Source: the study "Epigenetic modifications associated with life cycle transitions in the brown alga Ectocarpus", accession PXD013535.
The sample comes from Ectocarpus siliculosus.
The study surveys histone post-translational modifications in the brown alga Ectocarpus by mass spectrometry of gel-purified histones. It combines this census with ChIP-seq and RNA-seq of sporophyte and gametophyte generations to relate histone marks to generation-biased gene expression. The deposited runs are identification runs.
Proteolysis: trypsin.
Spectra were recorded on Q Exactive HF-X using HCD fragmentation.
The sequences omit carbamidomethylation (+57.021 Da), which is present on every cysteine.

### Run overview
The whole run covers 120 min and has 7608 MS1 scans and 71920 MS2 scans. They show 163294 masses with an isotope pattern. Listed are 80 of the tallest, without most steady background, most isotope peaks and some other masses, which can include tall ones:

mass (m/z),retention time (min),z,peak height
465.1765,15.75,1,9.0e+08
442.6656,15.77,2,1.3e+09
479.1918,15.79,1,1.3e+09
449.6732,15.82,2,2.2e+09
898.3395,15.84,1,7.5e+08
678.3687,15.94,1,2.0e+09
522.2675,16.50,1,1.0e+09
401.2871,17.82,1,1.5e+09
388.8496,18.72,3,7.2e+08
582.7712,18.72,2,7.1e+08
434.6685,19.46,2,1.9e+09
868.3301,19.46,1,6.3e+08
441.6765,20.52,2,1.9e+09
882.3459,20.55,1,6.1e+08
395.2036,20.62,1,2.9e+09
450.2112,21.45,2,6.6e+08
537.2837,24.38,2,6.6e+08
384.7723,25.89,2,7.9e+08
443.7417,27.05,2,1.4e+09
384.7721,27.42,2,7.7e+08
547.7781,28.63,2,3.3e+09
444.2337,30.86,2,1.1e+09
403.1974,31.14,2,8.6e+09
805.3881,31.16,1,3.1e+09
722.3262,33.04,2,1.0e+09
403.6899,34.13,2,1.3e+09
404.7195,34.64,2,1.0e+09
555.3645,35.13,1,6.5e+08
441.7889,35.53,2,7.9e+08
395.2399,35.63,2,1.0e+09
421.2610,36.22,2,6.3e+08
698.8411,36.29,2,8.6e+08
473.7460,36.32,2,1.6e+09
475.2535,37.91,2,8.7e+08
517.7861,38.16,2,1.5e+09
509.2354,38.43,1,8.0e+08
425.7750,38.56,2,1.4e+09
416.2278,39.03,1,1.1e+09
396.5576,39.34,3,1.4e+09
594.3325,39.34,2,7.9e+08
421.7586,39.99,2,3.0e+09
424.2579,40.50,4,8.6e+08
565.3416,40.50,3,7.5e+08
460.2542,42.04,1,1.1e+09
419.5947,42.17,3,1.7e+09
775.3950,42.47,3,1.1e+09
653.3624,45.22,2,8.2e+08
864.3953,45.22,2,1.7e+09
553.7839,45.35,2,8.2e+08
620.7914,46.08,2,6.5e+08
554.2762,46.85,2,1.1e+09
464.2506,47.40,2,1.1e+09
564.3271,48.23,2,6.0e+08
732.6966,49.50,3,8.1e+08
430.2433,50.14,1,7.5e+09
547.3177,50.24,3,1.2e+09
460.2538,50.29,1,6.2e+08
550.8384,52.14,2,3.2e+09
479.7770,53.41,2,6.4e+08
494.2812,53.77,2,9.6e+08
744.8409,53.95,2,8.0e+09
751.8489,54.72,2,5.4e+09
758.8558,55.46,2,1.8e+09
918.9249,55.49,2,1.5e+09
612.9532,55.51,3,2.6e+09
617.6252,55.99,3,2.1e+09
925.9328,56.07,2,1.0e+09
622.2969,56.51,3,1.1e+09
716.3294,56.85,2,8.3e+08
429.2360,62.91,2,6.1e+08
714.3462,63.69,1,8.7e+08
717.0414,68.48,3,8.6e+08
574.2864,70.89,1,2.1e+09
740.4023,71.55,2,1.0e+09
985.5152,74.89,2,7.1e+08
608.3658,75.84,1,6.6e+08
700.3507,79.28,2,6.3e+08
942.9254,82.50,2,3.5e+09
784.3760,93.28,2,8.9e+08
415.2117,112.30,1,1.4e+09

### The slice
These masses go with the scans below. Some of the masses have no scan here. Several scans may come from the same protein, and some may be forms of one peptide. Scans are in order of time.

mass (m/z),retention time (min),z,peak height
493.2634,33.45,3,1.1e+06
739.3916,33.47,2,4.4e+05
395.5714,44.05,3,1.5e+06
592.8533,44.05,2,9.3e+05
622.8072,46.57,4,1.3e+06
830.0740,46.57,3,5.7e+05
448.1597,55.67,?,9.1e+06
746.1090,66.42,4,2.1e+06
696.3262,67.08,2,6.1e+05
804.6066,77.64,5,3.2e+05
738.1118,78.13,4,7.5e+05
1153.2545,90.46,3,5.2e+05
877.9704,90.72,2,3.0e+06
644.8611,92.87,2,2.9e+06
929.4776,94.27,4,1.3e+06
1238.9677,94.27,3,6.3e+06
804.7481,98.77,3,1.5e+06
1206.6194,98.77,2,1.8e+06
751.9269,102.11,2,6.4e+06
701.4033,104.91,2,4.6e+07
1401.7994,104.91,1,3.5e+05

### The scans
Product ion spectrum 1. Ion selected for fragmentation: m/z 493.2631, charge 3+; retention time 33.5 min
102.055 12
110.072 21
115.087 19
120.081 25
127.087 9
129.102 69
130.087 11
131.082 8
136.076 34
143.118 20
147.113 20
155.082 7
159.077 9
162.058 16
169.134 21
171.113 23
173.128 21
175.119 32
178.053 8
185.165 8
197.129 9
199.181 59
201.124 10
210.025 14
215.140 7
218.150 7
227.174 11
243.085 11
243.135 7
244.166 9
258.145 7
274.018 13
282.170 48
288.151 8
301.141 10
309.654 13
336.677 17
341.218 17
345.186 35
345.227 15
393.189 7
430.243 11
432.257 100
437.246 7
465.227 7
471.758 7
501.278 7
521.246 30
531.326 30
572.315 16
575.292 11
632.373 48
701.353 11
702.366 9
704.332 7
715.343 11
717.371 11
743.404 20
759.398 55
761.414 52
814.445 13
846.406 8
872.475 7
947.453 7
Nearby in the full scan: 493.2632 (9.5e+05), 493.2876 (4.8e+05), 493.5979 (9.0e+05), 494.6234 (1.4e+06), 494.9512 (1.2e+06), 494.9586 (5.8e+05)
Ranked matches:
- GPTHQPVETVSGLR (confidence 0.99)
Source protein: transketolase (Esi_0002_0327, D7FQF5)
Identified fragments: 102.055 [E immonium]; 110.072 [H immonium]; 127.087 [a2]; 155.082 [b2]; 175.119 [y1]; 258.145 [internal-SGL]; 301.141 [b6-17(2+)]; 309.654 [b6(2+)]; 345.227 [y3]; 393.189 [b4]; 432.257 [y4]; 465.227 [b9-18(2+)]; 521.246 [b5]; 531.326 [y5]; 632.373 [y6]; 702.366 [y13-17(2+)]; 717.371 [b7]; 743.404 [y7-18]; 761.414 [y7]; 846.406 [b8]; 947.453 [b9]

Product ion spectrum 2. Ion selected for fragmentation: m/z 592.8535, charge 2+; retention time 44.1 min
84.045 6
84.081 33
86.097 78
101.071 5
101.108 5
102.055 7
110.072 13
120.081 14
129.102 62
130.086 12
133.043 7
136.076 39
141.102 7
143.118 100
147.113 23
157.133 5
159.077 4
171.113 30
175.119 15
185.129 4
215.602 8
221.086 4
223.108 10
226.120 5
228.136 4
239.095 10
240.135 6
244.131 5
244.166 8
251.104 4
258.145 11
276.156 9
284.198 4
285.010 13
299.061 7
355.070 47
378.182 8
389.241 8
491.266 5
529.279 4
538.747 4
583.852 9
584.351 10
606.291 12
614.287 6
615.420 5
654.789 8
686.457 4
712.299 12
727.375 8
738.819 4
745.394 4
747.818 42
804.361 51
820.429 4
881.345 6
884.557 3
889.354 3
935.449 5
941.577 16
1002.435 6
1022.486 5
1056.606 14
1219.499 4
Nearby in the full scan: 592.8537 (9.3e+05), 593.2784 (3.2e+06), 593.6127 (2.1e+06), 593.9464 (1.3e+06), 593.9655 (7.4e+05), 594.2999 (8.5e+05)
Ranked matches:
- KDGPTALILTR (confidence 0.99)
Source protein: transketolase (Esi_0002_0327, D7FQF5)
Identified fragments: 84.081 [K-17 immonium]; 86.097 [L/I immonium]; 101.108 [a1]; 175.119 [y1]; 226.120 [b2-18]; 244.131 [b2]; 583.852 [precursor-18(2+)]; 584.351 [precursor-18(2+)+i]; 615.420 [y5]; 686.457 [y6]; 884.557 [y8]; 941.577 [y9]; 1056.606 [y10]
Probable co-eluting peptide: GILADRGVDCDGCLEK (3+), giving 147.113 [y1]; 171.113 [b2]; 276.156 [y2]; 284.198 [b3]; 389.241 [y3]; 606.291 [y5]; 881.345 [y7]

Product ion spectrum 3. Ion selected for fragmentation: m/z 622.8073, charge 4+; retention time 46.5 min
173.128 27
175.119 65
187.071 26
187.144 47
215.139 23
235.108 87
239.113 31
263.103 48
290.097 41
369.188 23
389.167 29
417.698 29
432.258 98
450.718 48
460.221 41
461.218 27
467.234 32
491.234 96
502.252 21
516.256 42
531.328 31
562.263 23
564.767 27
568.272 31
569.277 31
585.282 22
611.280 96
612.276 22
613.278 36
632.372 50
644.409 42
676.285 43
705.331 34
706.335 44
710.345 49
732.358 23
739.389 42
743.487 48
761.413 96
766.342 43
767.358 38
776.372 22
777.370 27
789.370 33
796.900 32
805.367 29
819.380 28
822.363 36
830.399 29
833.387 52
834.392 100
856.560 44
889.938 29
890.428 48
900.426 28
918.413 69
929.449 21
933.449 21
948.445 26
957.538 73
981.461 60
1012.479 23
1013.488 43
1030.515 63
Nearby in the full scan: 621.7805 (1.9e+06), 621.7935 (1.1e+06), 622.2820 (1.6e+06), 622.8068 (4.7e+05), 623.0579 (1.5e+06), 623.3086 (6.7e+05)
Compared with scan 1, the neutral mass is about 1010.43 Da heavier. Shared peaks include scan 1's y1, y4, y5, y6 and y7.
Ranked matches:
- THDSIGVGEDGPTHQPVETVSGLR (confidence 0.99)
Source protein: transketolase (Esi_0002_0327, D7FQF5)
Identified fragments: 175.119 [y1]; 239.113 [b2]; 432.258 [y4]; 531.328 [y5]; 611.280 [b6]; 632.372 [y6]; 710.345 [b7]; 739.389 [y14(2+)]; 761.413 [y7]; 766.342 [b15(2+)]; 767.358 [b8]; 796.900 [y15(2+)]; 889.938 [y17(2+)]; 957.538 [y9]

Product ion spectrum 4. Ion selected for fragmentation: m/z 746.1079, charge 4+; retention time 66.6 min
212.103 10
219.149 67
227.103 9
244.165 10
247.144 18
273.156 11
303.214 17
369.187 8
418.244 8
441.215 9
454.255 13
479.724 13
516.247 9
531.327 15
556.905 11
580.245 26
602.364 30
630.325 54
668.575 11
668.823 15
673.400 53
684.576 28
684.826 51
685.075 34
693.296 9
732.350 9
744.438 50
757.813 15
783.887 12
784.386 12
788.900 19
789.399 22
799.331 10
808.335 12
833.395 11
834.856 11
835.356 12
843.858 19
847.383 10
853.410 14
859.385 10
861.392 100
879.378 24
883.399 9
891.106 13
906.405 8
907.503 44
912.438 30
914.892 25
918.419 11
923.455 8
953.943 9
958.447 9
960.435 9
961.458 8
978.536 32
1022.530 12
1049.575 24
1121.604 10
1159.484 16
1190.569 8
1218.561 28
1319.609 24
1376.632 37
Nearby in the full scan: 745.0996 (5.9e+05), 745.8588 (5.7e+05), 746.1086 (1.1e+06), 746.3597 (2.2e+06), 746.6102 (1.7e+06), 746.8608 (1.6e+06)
Ranked matches:
- VFPNM(+15.99)DVM(+15.99)RPADPEETAAAYAAALDRK (confidence 0.99)
Source protein: transketolase (Esi_0002_0327, D7FQF5)
Identified fragments: 219.149 [a2]; 247.144 [b2]; 303.214 [y2]; 418.244 [y3]; 441.215 [b4-17]; 454.255 [y8(2+)]; 531.327 [y4]; 602.364 [y5]; 673.400 [y6]; 684.576 [y25(4+)]; 684.826 [y25(4+)+i]; 685.075 [y25(4+)+2i]; 744.438 [y7]; 788.900 [y15(2+)]; 789.399 [y15(2+)+i]; 907.503 [y8]; 912.438 [y25(3+)]; 961.458 [y26(3+)]; 978.536 [y9]; 1049.575 [y10]; 1319.609 [y24(2+)]

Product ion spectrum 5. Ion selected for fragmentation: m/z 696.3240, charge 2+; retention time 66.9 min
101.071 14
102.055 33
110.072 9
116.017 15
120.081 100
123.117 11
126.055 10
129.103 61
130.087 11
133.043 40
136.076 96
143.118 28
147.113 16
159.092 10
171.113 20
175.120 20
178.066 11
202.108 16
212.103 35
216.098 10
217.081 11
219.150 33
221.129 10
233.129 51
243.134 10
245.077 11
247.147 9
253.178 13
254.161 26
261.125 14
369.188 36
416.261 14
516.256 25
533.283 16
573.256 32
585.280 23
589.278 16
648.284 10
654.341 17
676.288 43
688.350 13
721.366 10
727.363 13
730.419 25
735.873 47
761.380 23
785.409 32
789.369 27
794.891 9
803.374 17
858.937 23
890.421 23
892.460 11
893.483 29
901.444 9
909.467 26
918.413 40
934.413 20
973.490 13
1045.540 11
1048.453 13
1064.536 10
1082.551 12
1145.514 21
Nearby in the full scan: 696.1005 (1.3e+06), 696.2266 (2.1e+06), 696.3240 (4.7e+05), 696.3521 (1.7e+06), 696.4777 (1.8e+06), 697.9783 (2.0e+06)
Ranked matches:
- VFPNMDVMRPAD (confidence 0.70)
Source protein: transketolase (Esi_0002_0327, D7FQF5), if the peptide is right
Identified fragments: 120.081 [F immonium]; 219.150 [a2]; 247.147 [b2]; 573.256 [y10(2+)]; 585.280 [b10-18(2+)]; 589.278 [b5]; 688.350 [y6]; 803.374 [b7]; 934.413 [b8]; 1048.453 [y9]; 1145.514 [y10]

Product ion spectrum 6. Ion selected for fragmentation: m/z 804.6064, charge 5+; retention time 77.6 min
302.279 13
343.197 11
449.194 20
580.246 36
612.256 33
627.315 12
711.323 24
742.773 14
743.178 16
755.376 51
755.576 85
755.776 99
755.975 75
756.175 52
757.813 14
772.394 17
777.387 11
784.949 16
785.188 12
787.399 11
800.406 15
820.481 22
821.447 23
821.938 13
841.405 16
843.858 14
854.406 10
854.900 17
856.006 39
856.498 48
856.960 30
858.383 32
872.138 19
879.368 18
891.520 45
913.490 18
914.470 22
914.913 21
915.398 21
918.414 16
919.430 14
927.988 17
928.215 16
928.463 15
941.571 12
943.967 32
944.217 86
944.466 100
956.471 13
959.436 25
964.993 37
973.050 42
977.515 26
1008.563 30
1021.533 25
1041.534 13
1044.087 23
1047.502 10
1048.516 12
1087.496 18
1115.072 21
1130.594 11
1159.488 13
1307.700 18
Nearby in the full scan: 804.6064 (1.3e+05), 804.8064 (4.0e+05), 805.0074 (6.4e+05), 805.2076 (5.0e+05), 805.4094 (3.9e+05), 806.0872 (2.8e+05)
Ranked matches:
- VFPNM(+15.99)DVM(+15.99)RPADPEETAAAYAAALDRKDGPTALILTR (confidence 0.90)
Source protein: transketolase (Esi_0002_0327, D7FQF5)
Identified fragments: 755.376 [y35(5+)]; 755.576 [y35(5+)+i]; 755.776 [y35(5+)+2i]; 755.975 [y35(5+)+3i]; 784.949 [y14(2+)]; 820.481 [y15(2+)]; 856.006 [y16(2+)]; 872.138 [y25(3+)]; 891.520 [y17(2+)]; 941.571 [y9]; 973.050 [y18(2+)]; 1008.563 [y19(2+)]; 1044.087 [y20(2+)]; 1307.700 [y25(2+)]

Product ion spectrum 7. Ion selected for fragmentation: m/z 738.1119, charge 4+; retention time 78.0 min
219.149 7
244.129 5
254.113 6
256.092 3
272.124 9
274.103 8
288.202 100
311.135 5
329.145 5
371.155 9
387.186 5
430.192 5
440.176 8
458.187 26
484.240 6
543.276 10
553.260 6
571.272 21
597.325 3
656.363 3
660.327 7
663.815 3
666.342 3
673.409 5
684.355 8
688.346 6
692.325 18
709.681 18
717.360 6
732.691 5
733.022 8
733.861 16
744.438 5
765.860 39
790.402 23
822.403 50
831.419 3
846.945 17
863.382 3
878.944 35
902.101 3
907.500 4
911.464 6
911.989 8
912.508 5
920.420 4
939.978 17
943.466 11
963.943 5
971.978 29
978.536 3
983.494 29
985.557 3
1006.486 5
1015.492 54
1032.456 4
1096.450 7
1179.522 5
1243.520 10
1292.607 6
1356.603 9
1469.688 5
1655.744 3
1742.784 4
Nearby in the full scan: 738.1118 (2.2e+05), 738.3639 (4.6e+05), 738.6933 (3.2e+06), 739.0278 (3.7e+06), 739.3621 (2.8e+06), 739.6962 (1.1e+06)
Against scan 4, this peptide measures about 31.98 Da lighter. Shared peaks include scan 4's y6, y7, y8 and y9.
Ranked matches:
- VFPNMDVMRPADPEETAAAYAAALDRK (confidence 0.60)
Source protein: transketolase (Esi_0002_0327, D7FQF5), if the peptide is right
Identified fragments: 219.149 [a2]; 571.272 [b5-18]; 656.363 [y6-17]; 673.409 [y6]; 733.861 [precursor-17(4+)]; 744.438 [y7]; 907.500 [y8]; 978.536 [y9]; 1356.603 [b12-17]
Probable co-eluting peptide: SPSGEIIFGGETM(+15.99)RFWDLR (3+), giving 272.124 [b3]; 288.202 [y2]; 329.145 [b4]; 458.187 [b5]; 684.355 [b7]; 831.419 [b8]

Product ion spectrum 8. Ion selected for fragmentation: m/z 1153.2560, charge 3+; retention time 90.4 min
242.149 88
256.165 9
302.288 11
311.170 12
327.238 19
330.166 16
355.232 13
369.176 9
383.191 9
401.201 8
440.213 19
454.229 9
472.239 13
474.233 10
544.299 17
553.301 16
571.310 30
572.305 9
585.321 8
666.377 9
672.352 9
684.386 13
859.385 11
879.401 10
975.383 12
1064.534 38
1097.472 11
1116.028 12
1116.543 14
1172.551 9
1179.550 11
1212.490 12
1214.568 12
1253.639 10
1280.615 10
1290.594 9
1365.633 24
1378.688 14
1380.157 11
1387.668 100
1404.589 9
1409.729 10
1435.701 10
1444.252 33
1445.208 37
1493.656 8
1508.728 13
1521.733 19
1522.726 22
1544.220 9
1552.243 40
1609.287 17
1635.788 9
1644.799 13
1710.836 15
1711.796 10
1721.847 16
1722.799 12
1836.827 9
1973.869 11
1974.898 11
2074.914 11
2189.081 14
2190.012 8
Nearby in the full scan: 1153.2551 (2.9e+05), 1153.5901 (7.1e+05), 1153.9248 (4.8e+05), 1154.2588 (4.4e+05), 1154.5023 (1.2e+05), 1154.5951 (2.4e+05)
Ranked matches:
- VAALSELPVNYILTHDSIGVGEDGPTHQPVETV (confidence 0.90)
Source protein: transketolase (Esi_0002_0327, D7FQF5)
Identified fragments: 242.149 [b3]; 256.165 [internal-AAL]; 311.170 [internal-PVN]; 327.238 [a4]; 330.166 [y3-18]; 355.232 [b4]; 401.201 [internal-ALSE]; 454.229 [internal-QPVE]; 474.233 [internal-PVNY]; 544.299 [y5]; 553.301 [b6-18]; 571.310 [b6]; 666.377 [b7-18]; 672.352 [y6]; 684.386 [b7]; 1064.534 [y10]; 1179.550 [y11]; 1280.615 [y24-18(2+)]; 1290.594 [y12-18]; 1365.633 [y13]; 1378.688 [y26-18(2+)]; 1387.668 [y26(2+)]; 1435.701 [y27-17(2+)]; 1444.252 [y27(2+)]; 1508.728 [y28(2+)]; 1521.733 [y15]; 1522.726 [y15+i]; 1552.243 [y29(2+)]; 1635.788 [y31-17(2+)]; 1721.847 [y17]; 1836.827 [y18]

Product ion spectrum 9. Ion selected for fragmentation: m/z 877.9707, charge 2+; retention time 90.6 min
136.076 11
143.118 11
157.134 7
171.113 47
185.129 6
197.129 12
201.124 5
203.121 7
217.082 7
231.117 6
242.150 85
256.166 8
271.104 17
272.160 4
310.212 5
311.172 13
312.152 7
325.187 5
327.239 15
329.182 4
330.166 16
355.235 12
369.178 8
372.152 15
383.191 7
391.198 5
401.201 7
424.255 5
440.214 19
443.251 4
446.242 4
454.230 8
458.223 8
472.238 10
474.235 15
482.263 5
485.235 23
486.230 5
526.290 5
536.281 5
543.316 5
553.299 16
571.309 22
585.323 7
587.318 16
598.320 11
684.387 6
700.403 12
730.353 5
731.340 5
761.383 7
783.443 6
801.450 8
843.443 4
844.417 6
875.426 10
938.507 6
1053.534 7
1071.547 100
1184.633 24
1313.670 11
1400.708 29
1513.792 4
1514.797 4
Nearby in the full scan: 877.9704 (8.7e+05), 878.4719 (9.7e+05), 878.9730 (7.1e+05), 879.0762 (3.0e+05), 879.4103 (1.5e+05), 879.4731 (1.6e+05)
Relative to scan 8, this peptide measures about 1702.82 Da lighter. The peaks in common include scan 8's b3, b4, b6 and b7.
Ranked matches:
- VAALSELPVNYILTHD (confidence 0.99)
Source protein: transketolase (Esi_0002_0327, D7FQF5)
Identified fragments: 136.076 [Y immonium]; 143.118 [a2]; 157.134 [internal-AL-28]; 171.113 [b2]; 185.129 [internal-AL]; 197.129 [internal-PV]; 201.124 [internal-LS]; 217.082 [internal-SE]; 242.150 [b3]; 256.166 [internal-AAL]; 271.104 [y2]; 272.160 [internal-ALS]; 310.212 [internal-LPV]; 311.172 [internal-PVN]; 327.239 [a4]; 330.166 [internal-LSE]; 355.235 [b4]; 372.152 [y3]; 391.198 [internal-NYI]; 401.201 [internal-ALSE]; 424.255 [b5-18]; 443.251 [internal-LSEL]; 474.235 [internal-PVNY]; 485.235 [y4]; 536.281 [y9(2+)]; 543.316 [a6]; 553.299 [b6-18]; 571.309 [b6]; 587.318 [internal-PVNYI]; 598.320 [y5]; 684.387 [b7]; 700.403 [internal-PVNYIL]; 761.383 [y6]; 875.426 [y7]; 1053.534 [y9-18]; 1071.547 [y9]; 1184.633 [y10]; 1313.670 [y11]; 1400.708 [y12]; 1513.792 [y13]; 1514.797 [y13+i]

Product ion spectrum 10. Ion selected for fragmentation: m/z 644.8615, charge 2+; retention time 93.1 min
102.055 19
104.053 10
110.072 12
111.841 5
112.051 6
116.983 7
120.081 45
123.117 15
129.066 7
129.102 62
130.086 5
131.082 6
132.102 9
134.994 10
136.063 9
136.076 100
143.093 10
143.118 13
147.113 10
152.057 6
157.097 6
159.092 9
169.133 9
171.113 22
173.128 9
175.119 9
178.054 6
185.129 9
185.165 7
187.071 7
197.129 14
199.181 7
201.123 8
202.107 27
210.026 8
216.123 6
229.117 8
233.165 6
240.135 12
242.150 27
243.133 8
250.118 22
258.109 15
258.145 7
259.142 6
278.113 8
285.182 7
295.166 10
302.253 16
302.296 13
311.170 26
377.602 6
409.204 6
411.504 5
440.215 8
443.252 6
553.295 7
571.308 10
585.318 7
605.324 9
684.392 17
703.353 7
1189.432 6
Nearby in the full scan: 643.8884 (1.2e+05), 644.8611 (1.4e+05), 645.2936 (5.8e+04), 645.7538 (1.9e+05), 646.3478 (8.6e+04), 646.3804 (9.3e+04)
Against scan 9, this peptide measures about 466.22 Da lighter. Recurring here: that scan's b2, b3, b6 and b7. Shifted by that mass: scan 9's y5 to 132.102 (y1 here), y6 to 295.166 (y2 here), y7 to 409.204 (y3 here), y9 to 605.324 (y5 here).
Ranked matches:
- VAALSELPVNYI (confidence 0.99)
Source protein: transketolase (Esi_0002_0327, D7FQF5)
Identified fragments: 102.055 [E immonium]; 132.102 [y1]; 136.076 [Y immonium]; 143.118 [a2]; 171.113 [b2]; 242.150 [b3]; 295.166 [y2]; 311.170 [internal-PVN]; 409.204 [y3]; 443.252 [internal-LSEL]; 553.295 [b6-18]; 571.308 [b6]; 605.324 [y5]; 684.392 [b7]

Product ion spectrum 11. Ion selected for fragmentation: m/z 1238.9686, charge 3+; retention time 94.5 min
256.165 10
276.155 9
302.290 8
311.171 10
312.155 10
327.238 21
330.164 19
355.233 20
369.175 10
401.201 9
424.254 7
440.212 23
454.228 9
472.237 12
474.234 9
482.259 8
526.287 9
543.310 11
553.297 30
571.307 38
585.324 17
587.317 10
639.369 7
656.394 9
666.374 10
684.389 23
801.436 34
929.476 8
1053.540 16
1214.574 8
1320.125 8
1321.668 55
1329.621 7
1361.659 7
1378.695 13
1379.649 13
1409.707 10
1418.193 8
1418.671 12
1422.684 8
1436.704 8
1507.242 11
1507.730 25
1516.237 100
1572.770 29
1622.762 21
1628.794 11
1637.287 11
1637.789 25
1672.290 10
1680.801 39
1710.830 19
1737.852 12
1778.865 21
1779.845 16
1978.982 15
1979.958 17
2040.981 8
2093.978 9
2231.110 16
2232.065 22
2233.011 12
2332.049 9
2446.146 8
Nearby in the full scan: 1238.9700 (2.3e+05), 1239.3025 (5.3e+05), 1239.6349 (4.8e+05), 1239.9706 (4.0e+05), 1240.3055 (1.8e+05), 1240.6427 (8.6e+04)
Relative to scan 8, the neutral mass is about 257.14 Da heavier. Recurring here: scan 8's b4, b6 and b7. Shifted by that mass: that scan's y5 to 801.436 (y8 here), y6 to 929.476 (y9 here), y10 to 1321.668 (y13 here), y11 to 1436.704 (y14 here), y13 to 1622.762 (y16 here).
Ranked matches:
- VAALSELPVNYILTHDSIGVGEDGPTHQPVETVSGL (confidence 0.90)
Source protein: transketolase (Esi_0002_0327, D7FQF5)
Identified fragments: 256.165 [internal-AAL]; 276.155 [y3]; 311.171 [internal-PVN]; 312.155 [internal-LSE-18]; 327.238 [a4]; 330.164 [internal-LSE]; 355.233 [b4]; 401.201 [internal-ALSE]; 424.254 [b5-18]; 454.228 [internal-QPVE]; 474.234 [internal-PVNY]; 526.287 [internal-PVETV]; 543.310 [a6]; 553.297 [b6-18]; 571.307 [b6]; 587.317 [internal-PVNYI]; 656.394 [a7]; 666.374 [b7-18]; 684.389 [b7]; 801.436 [y8]; 929.476 [y9]; 1214.574 [y24-17(2+)]; 1321.668 [y13]; 1409.707 [y27-17(2+)]; 1418.193 [y27(2+)]; 1418.671 [y14-18]; 1436.704 [y14]; 1507.242 [y29-18(2+)]; 1507.730 [y29-17(2+)]; 1516.237 [y29(2+)]; 1572.770 [y30(2+)]; 1622.762 [y16]; 1628.794 [y31-17(2+)]; 1637.287 [y31(2+)]; 1637.789 [y31(2+)+i]; 1672.290 [y32-17(2+)]; 1680.801 [y32(2+)]; 1778.865 [y18]; 1978.982 [y20]; 2093.978 [y21]

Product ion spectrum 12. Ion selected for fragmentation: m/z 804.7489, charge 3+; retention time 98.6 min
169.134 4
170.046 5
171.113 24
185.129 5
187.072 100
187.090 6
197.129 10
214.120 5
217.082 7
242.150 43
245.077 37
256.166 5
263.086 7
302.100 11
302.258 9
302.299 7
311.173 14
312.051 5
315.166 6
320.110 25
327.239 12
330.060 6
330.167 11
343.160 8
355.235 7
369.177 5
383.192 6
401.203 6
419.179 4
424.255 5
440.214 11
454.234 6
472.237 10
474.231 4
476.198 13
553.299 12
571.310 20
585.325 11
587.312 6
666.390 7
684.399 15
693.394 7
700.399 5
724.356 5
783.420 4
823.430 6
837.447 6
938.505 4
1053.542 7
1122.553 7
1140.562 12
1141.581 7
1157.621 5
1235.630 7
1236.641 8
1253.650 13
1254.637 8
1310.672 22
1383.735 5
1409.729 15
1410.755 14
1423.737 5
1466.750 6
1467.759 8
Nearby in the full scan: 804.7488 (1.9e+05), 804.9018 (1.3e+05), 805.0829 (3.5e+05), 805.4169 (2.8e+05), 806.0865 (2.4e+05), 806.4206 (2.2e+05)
Relative to scan 9, the neutral mass is about 657.30 Da heavier. The peaks in common include that scan's b2, b3, b4, b6 and b7.
Ranked matches:
- VAALSELPVNYILTHDSIGVGED (confidence 0.90)
Source protein: transketolase (Esi_0002_0327, D7FQF5)
Identified fragments: 171.113 [b2]; 214.120 [internal-GVG]; 242.150 [b3]; 245.077 [y2-18]; 256.166 [internal-AAL]; 263.086 [y2]; 302.100 [y3-18]; 311.173 [internal-PVN]; 320.110 [y3]; 327.239 [a4]; 330.167 [internal-LSE]; 343.160 [internal-GVGE]; 355.235 [b4]; 401.203 [internal-ALSE]; 419.179 [y4]; 424.255 [b5-18]; 476.198 [y5]; 553.299 [b6-18]; 571.310 [b6]; 666.390 [b7-18]; 684.399 [b7]; 1157.621 [b11]

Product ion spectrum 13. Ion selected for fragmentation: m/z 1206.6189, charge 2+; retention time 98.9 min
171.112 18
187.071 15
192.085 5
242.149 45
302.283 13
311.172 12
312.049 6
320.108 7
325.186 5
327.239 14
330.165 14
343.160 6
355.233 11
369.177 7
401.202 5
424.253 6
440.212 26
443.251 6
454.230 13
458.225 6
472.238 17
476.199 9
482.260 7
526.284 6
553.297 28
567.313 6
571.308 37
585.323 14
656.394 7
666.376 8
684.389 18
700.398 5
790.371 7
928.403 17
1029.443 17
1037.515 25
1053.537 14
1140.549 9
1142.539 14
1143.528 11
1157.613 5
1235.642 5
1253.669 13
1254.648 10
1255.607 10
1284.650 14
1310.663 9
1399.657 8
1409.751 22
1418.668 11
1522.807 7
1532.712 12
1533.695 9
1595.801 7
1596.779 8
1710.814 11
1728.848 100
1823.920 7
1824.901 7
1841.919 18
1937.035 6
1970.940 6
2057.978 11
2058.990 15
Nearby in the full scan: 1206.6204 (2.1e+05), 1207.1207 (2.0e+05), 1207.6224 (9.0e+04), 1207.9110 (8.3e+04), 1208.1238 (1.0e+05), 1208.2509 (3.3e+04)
Same neutral mass as scan 12, at another charge and at about the same time. Recurring here: scan 12's b2, b3, b4, b6, b7, b11, y3 and y5.
Ranked matches:
- VAALSELPVNYILTHDSIGVGED (confidence 0.99)
Source protein: transketolase (Esi_0002_0327, D7FQF5)
Identified fragments: 171.112 [b2]; 187.071 [internal-GE]; 242.149 [b3]; 311.172 [internal-PVN]; 320.108 [y3]; 327.239 [a4]; 330.165 [internal-LSE]; 343.160 [internal-GVGE]; 355.233 [b4]; 401.202 [internal-ALSE]; 424.253 [b5-18]; 443.251 [internal-LSEL]; 476.199 [y5]; 553.297 [b6-18]; 571.308 [b6]; 656.394 [a7]; 666.376 [b7-18]; 684.389 [b7]; 700.398 [internal-PVNYIL]; 928.403 [y9]; 1029.443 [y10]; 1142.539 [y11]; 1157.613 [b11]; 1253.669 [b12-17]; 1255.607 [y12]; 1418.668 [y13]; 1532.712 [y14]; 1710.814 [y16-18]; 1728.848 [y16]; 1823.920 [b17]; 1824.901 [y17-17]; 1841.919 [y17]; 1937.035 [b18]; 1970.940 [y18]; 2057.978 [y19]; 2058.990 [y19+i]

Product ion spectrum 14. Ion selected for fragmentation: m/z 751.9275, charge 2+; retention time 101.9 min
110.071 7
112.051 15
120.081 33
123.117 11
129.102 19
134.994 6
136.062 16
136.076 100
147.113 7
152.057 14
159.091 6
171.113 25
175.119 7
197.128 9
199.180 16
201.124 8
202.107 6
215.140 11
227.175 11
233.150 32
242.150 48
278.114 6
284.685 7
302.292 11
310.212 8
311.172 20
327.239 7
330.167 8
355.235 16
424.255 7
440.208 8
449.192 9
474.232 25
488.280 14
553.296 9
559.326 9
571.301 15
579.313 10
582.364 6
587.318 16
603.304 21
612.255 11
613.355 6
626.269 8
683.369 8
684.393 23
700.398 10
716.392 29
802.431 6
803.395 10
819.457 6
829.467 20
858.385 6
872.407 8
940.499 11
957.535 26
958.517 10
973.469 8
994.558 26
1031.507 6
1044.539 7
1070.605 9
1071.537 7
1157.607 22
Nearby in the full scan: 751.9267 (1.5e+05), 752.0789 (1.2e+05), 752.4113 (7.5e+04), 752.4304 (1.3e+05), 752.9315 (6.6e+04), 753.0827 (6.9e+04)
Compared with scan 10, the neutral mass is about 214.13 Da heavier. The peaks in common include that scan's b2, b3 and b7. Moved by the same mass: scan 10's y5 to 819.457 (y7 here).
Ranked matches:
- VAALSELPVNYILT (confidence 0.99)
Source protein: transketolase (Esi_0002_0327, D7FQF5)
Identified fragments: 136.076 [Y immonium]; 171.113 [b2]; 215.140 [y2-18]; 233.150 [y2]; 242.150 [b3]; 310.212 [internal-LPV]; 311.172 [internal-PVN]; 327.239 [a4]; 330.167 [internal-LSE]; 355.235 [b4]; 424.255 [b5-18]; 474.232 [internal-PVNY]; 553.296 [b6-18]; 587.318 [internal-PVNYI]; 684.393 [b7]; 700.398 [internal-PVNYIL]; 802.431 [y7-17]; 819.457 [y7]; 994.558 [b10]; 1157.607 [b11]

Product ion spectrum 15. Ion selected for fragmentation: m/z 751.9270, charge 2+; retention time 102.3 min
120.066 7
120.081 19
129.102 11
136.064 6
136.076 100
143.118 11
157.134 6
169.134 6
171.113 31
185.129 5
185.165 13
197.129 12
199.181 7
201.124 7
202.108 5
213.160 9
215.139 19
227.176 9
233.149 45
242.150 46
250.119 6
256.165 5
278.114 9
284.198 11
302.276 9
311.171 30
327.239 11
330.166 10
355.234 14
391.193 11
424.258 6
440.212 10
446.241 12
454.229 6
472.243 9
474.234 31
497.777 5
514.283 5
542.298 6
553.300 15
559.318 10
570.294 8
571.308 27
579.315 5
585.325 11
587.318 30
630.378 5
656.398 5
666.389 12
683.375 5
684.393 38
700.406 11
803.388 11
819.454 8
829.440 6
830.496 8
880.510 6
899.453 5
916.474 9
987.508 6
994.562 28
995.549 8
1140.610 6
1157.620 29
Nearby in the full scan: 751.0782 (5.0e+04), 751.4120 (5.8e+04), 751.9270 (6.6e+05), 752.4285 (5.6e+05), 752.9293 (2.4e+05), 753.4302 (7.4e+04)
The same precursor as scan 14 and at about the same time. Recurring here: that scan's b2, b3, b4, b7, b10, b11, y2 and y7.
Ranked matches:
- VAALSELPVNYILT (confidence 0.99)
Source protein: transketolase (Esi_0002_0327, D7FQF5)
Identified fragments: 120.066 [y1]; 136.076 [Y immonium]; 143.118 [a2]; 157.134 [internal-AL-28]; 169.134 [internal-PV-28]; 171.113 [b2]; 185.129 [internal-AL]; 197.129 [internal-PV]; 199.181 [internal-IL-28]; 201.124 [internal-LS]; 215.139 [y2-18]; 227.176 [internal-IL]; 233.149 [y2]; 242.150 [b3]; 250.119 [internal-NY-28]; 256.165 [internal-AAL]; 278.114 [internal-NY]; 311.171 [internal-PVN]; 327.239 [a4]; 330.166 [internal-LSE]; 355.234 [b4]; 424.258 [b5-18]; 474.234 [internal-PVNY]; 553.300 [b6-18]; 571.308 [b6]; 587.318 [internal-PVNYI]; 656.398 [a7]; 684.393 [b7]; 700.406 [internal-PVNYIL]; 819.454 [y7]; 880.510 [b9]; 994.562 [b10]; 1157.620 [b11]

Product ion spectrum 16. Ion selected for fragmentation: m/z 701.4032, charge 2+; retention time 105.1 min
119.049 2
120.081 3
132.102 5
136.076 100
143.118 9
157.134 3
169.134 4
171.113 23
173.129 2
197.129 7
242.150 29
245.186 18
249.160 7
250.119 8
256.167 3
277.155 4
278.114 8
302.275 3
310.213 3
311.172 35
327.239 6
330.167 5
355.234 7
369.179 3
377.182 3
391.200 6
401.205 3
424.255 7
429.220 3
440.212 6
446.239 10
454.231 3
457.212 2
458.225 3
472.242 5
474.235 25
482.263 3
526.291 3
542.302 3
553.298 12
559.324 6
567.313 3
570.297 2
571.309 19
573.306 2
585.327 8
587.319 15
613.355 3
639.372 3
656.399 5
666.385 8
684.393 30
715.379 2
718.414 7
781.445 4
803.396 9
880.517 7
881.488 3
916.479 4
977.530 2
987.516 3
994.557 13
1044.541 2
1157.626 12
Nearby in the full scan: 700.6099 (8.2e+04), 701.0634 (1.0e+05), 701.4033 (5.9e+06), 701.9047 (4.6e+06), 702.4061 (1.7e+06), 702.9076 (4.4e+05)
Against scan 15, this peptide measures about 101.05 Da lighter. Recurring here: that scan's b2, b3, b4, b6, b7, b9, b10 and b11. Moved by the same mass: scan 15's y2 to 132.102 (y1 here), y7 to 718.414 (y6 here).
Ranked matches:
- VAALSELPVNYIL (confidence 0.99)
Source protein: transketolase (Esi_0002_0327, D7FQF5)
Identified fragments: 132.102 [y1]; 136.076 [Y immonium]; 143.118 [a2]; 169.134 [internal-PV-28]; 171.113 [b2]; 197.129 [internal-PV]; 242.150 [b3]; 245.186 [y2]; 249.160 [internal-YI-28]; 250.119 [internal-NY-28]; 256.167 [internal-AAL]; 277.155 [internal-YI]; 278.114 [internal-NY]; 310.213 [internal-LPV]; 311.172 [internal-PVN]; 327.239 [a4]; 330.167 [internal-LSE]; 355.234 [b4]; 377.182 [internal-VNY]; 391.200 [internal-NYI]; 401.205 [internal-ALSE]; 424.255 [b5-18]; 474.235 [internal-PVNY]; 553.298 [b6-18]; 571.309 [b6]; 587.319 [internal-PVNYI]; 656.399 [a7]; 666.385 [b7-18]; 684.393 [b7]; 718.414 [y6]; 781.445 [b8]; 880.517 [b9]; 977.530 [b10-17]; 994.557 [b10]; 1157.626 [b11]

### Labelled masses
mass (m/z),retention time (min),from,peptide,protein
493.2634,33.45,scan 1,GPTHQPVETVSGLR,transketolase (D7FQF5)
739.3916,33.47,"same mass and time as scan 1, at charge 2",GPTHQPVETVSGLR,transketolase (D7FQF5)
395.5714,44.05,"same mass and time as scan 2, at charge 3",KDGPTALILTR,transketolase (D7FQF5)
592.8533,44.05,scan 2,KDGPTALILTR,transketolase (D7FQF5)
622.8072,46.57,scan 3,THDSIGVGEDGPTHQPVETVSGLR,transketolase (D7FQF5)
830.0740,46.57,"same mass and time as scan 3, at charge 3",THDSIGVGEDGPTHQPVETVSGLR,transketolase (D7FQF5)
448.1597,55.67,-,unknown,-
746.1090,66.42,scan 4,VFPNM(+15.99)DVM(+15.99)RPADPEETAAAYAAALDRK,transketolase (D7FQF5)
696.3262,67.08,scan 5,VFPNMDVMRPAD (uncertain),"transketolase (D7FQF5), if the peptide is right"
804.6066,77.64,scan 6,VFPNM(+15.99)DVM(+15.99)RPADPEETAAAYAAALDRKDGPTALILTR,transketolase (D7FQF5)
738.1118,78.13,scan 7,VFPNMDVMRPADPEETAAAYAAALDRK (uncertain),"transketolase (D7FQF5), if the peptide is right"
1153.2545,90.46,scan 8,VAALSELPVNYILTHDSIGVGEDGPTHQPVETV,transketolase (D7FQF5)
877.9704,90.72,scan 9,VAALSELPVNYILTHD,transketolase (D7FQF5)
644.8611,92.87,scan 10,VAALSELPVNYI,transketolase (D7FQF5)
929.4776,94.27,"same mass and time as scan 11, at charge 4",VAALSELPVNYILTHDSIGVGEDGPTHQPVETVSGL,transketolase (D7FQF5)
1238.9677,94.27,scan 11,VAALSELPVNYILTHDSIGVGEDGPTHQPVETVSGL,transketolase (D7FQF5)
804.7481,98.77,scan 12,VAALSELPVNYILTHDSIGVGED,transketolase (D7FQF5)
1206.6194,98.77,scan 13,VAALSELPVNYILTHDSIGVGED,transketolase (D7FQF5)
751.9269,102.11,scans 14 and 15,VAALSELPVNYILT,transketolase (D7FQF5)
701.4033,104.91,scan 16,VAALSELPVNYIL,transketolase (D7FQF5)
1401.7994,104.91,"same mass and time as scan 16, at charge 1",VAALSELPVNYIL,transketolase (D7FQF5)

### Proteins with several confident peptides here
- Scans 1, 2, 3, 4, 6, 8, 9, 10, 11, 12, 13, 14, 15 and 16: 12 peptides of transketolase (Esi_0002_0327, D7FQF5). These scans cover residues 514-587 of its 729 residues. Scans 5 and 7 may belong here too.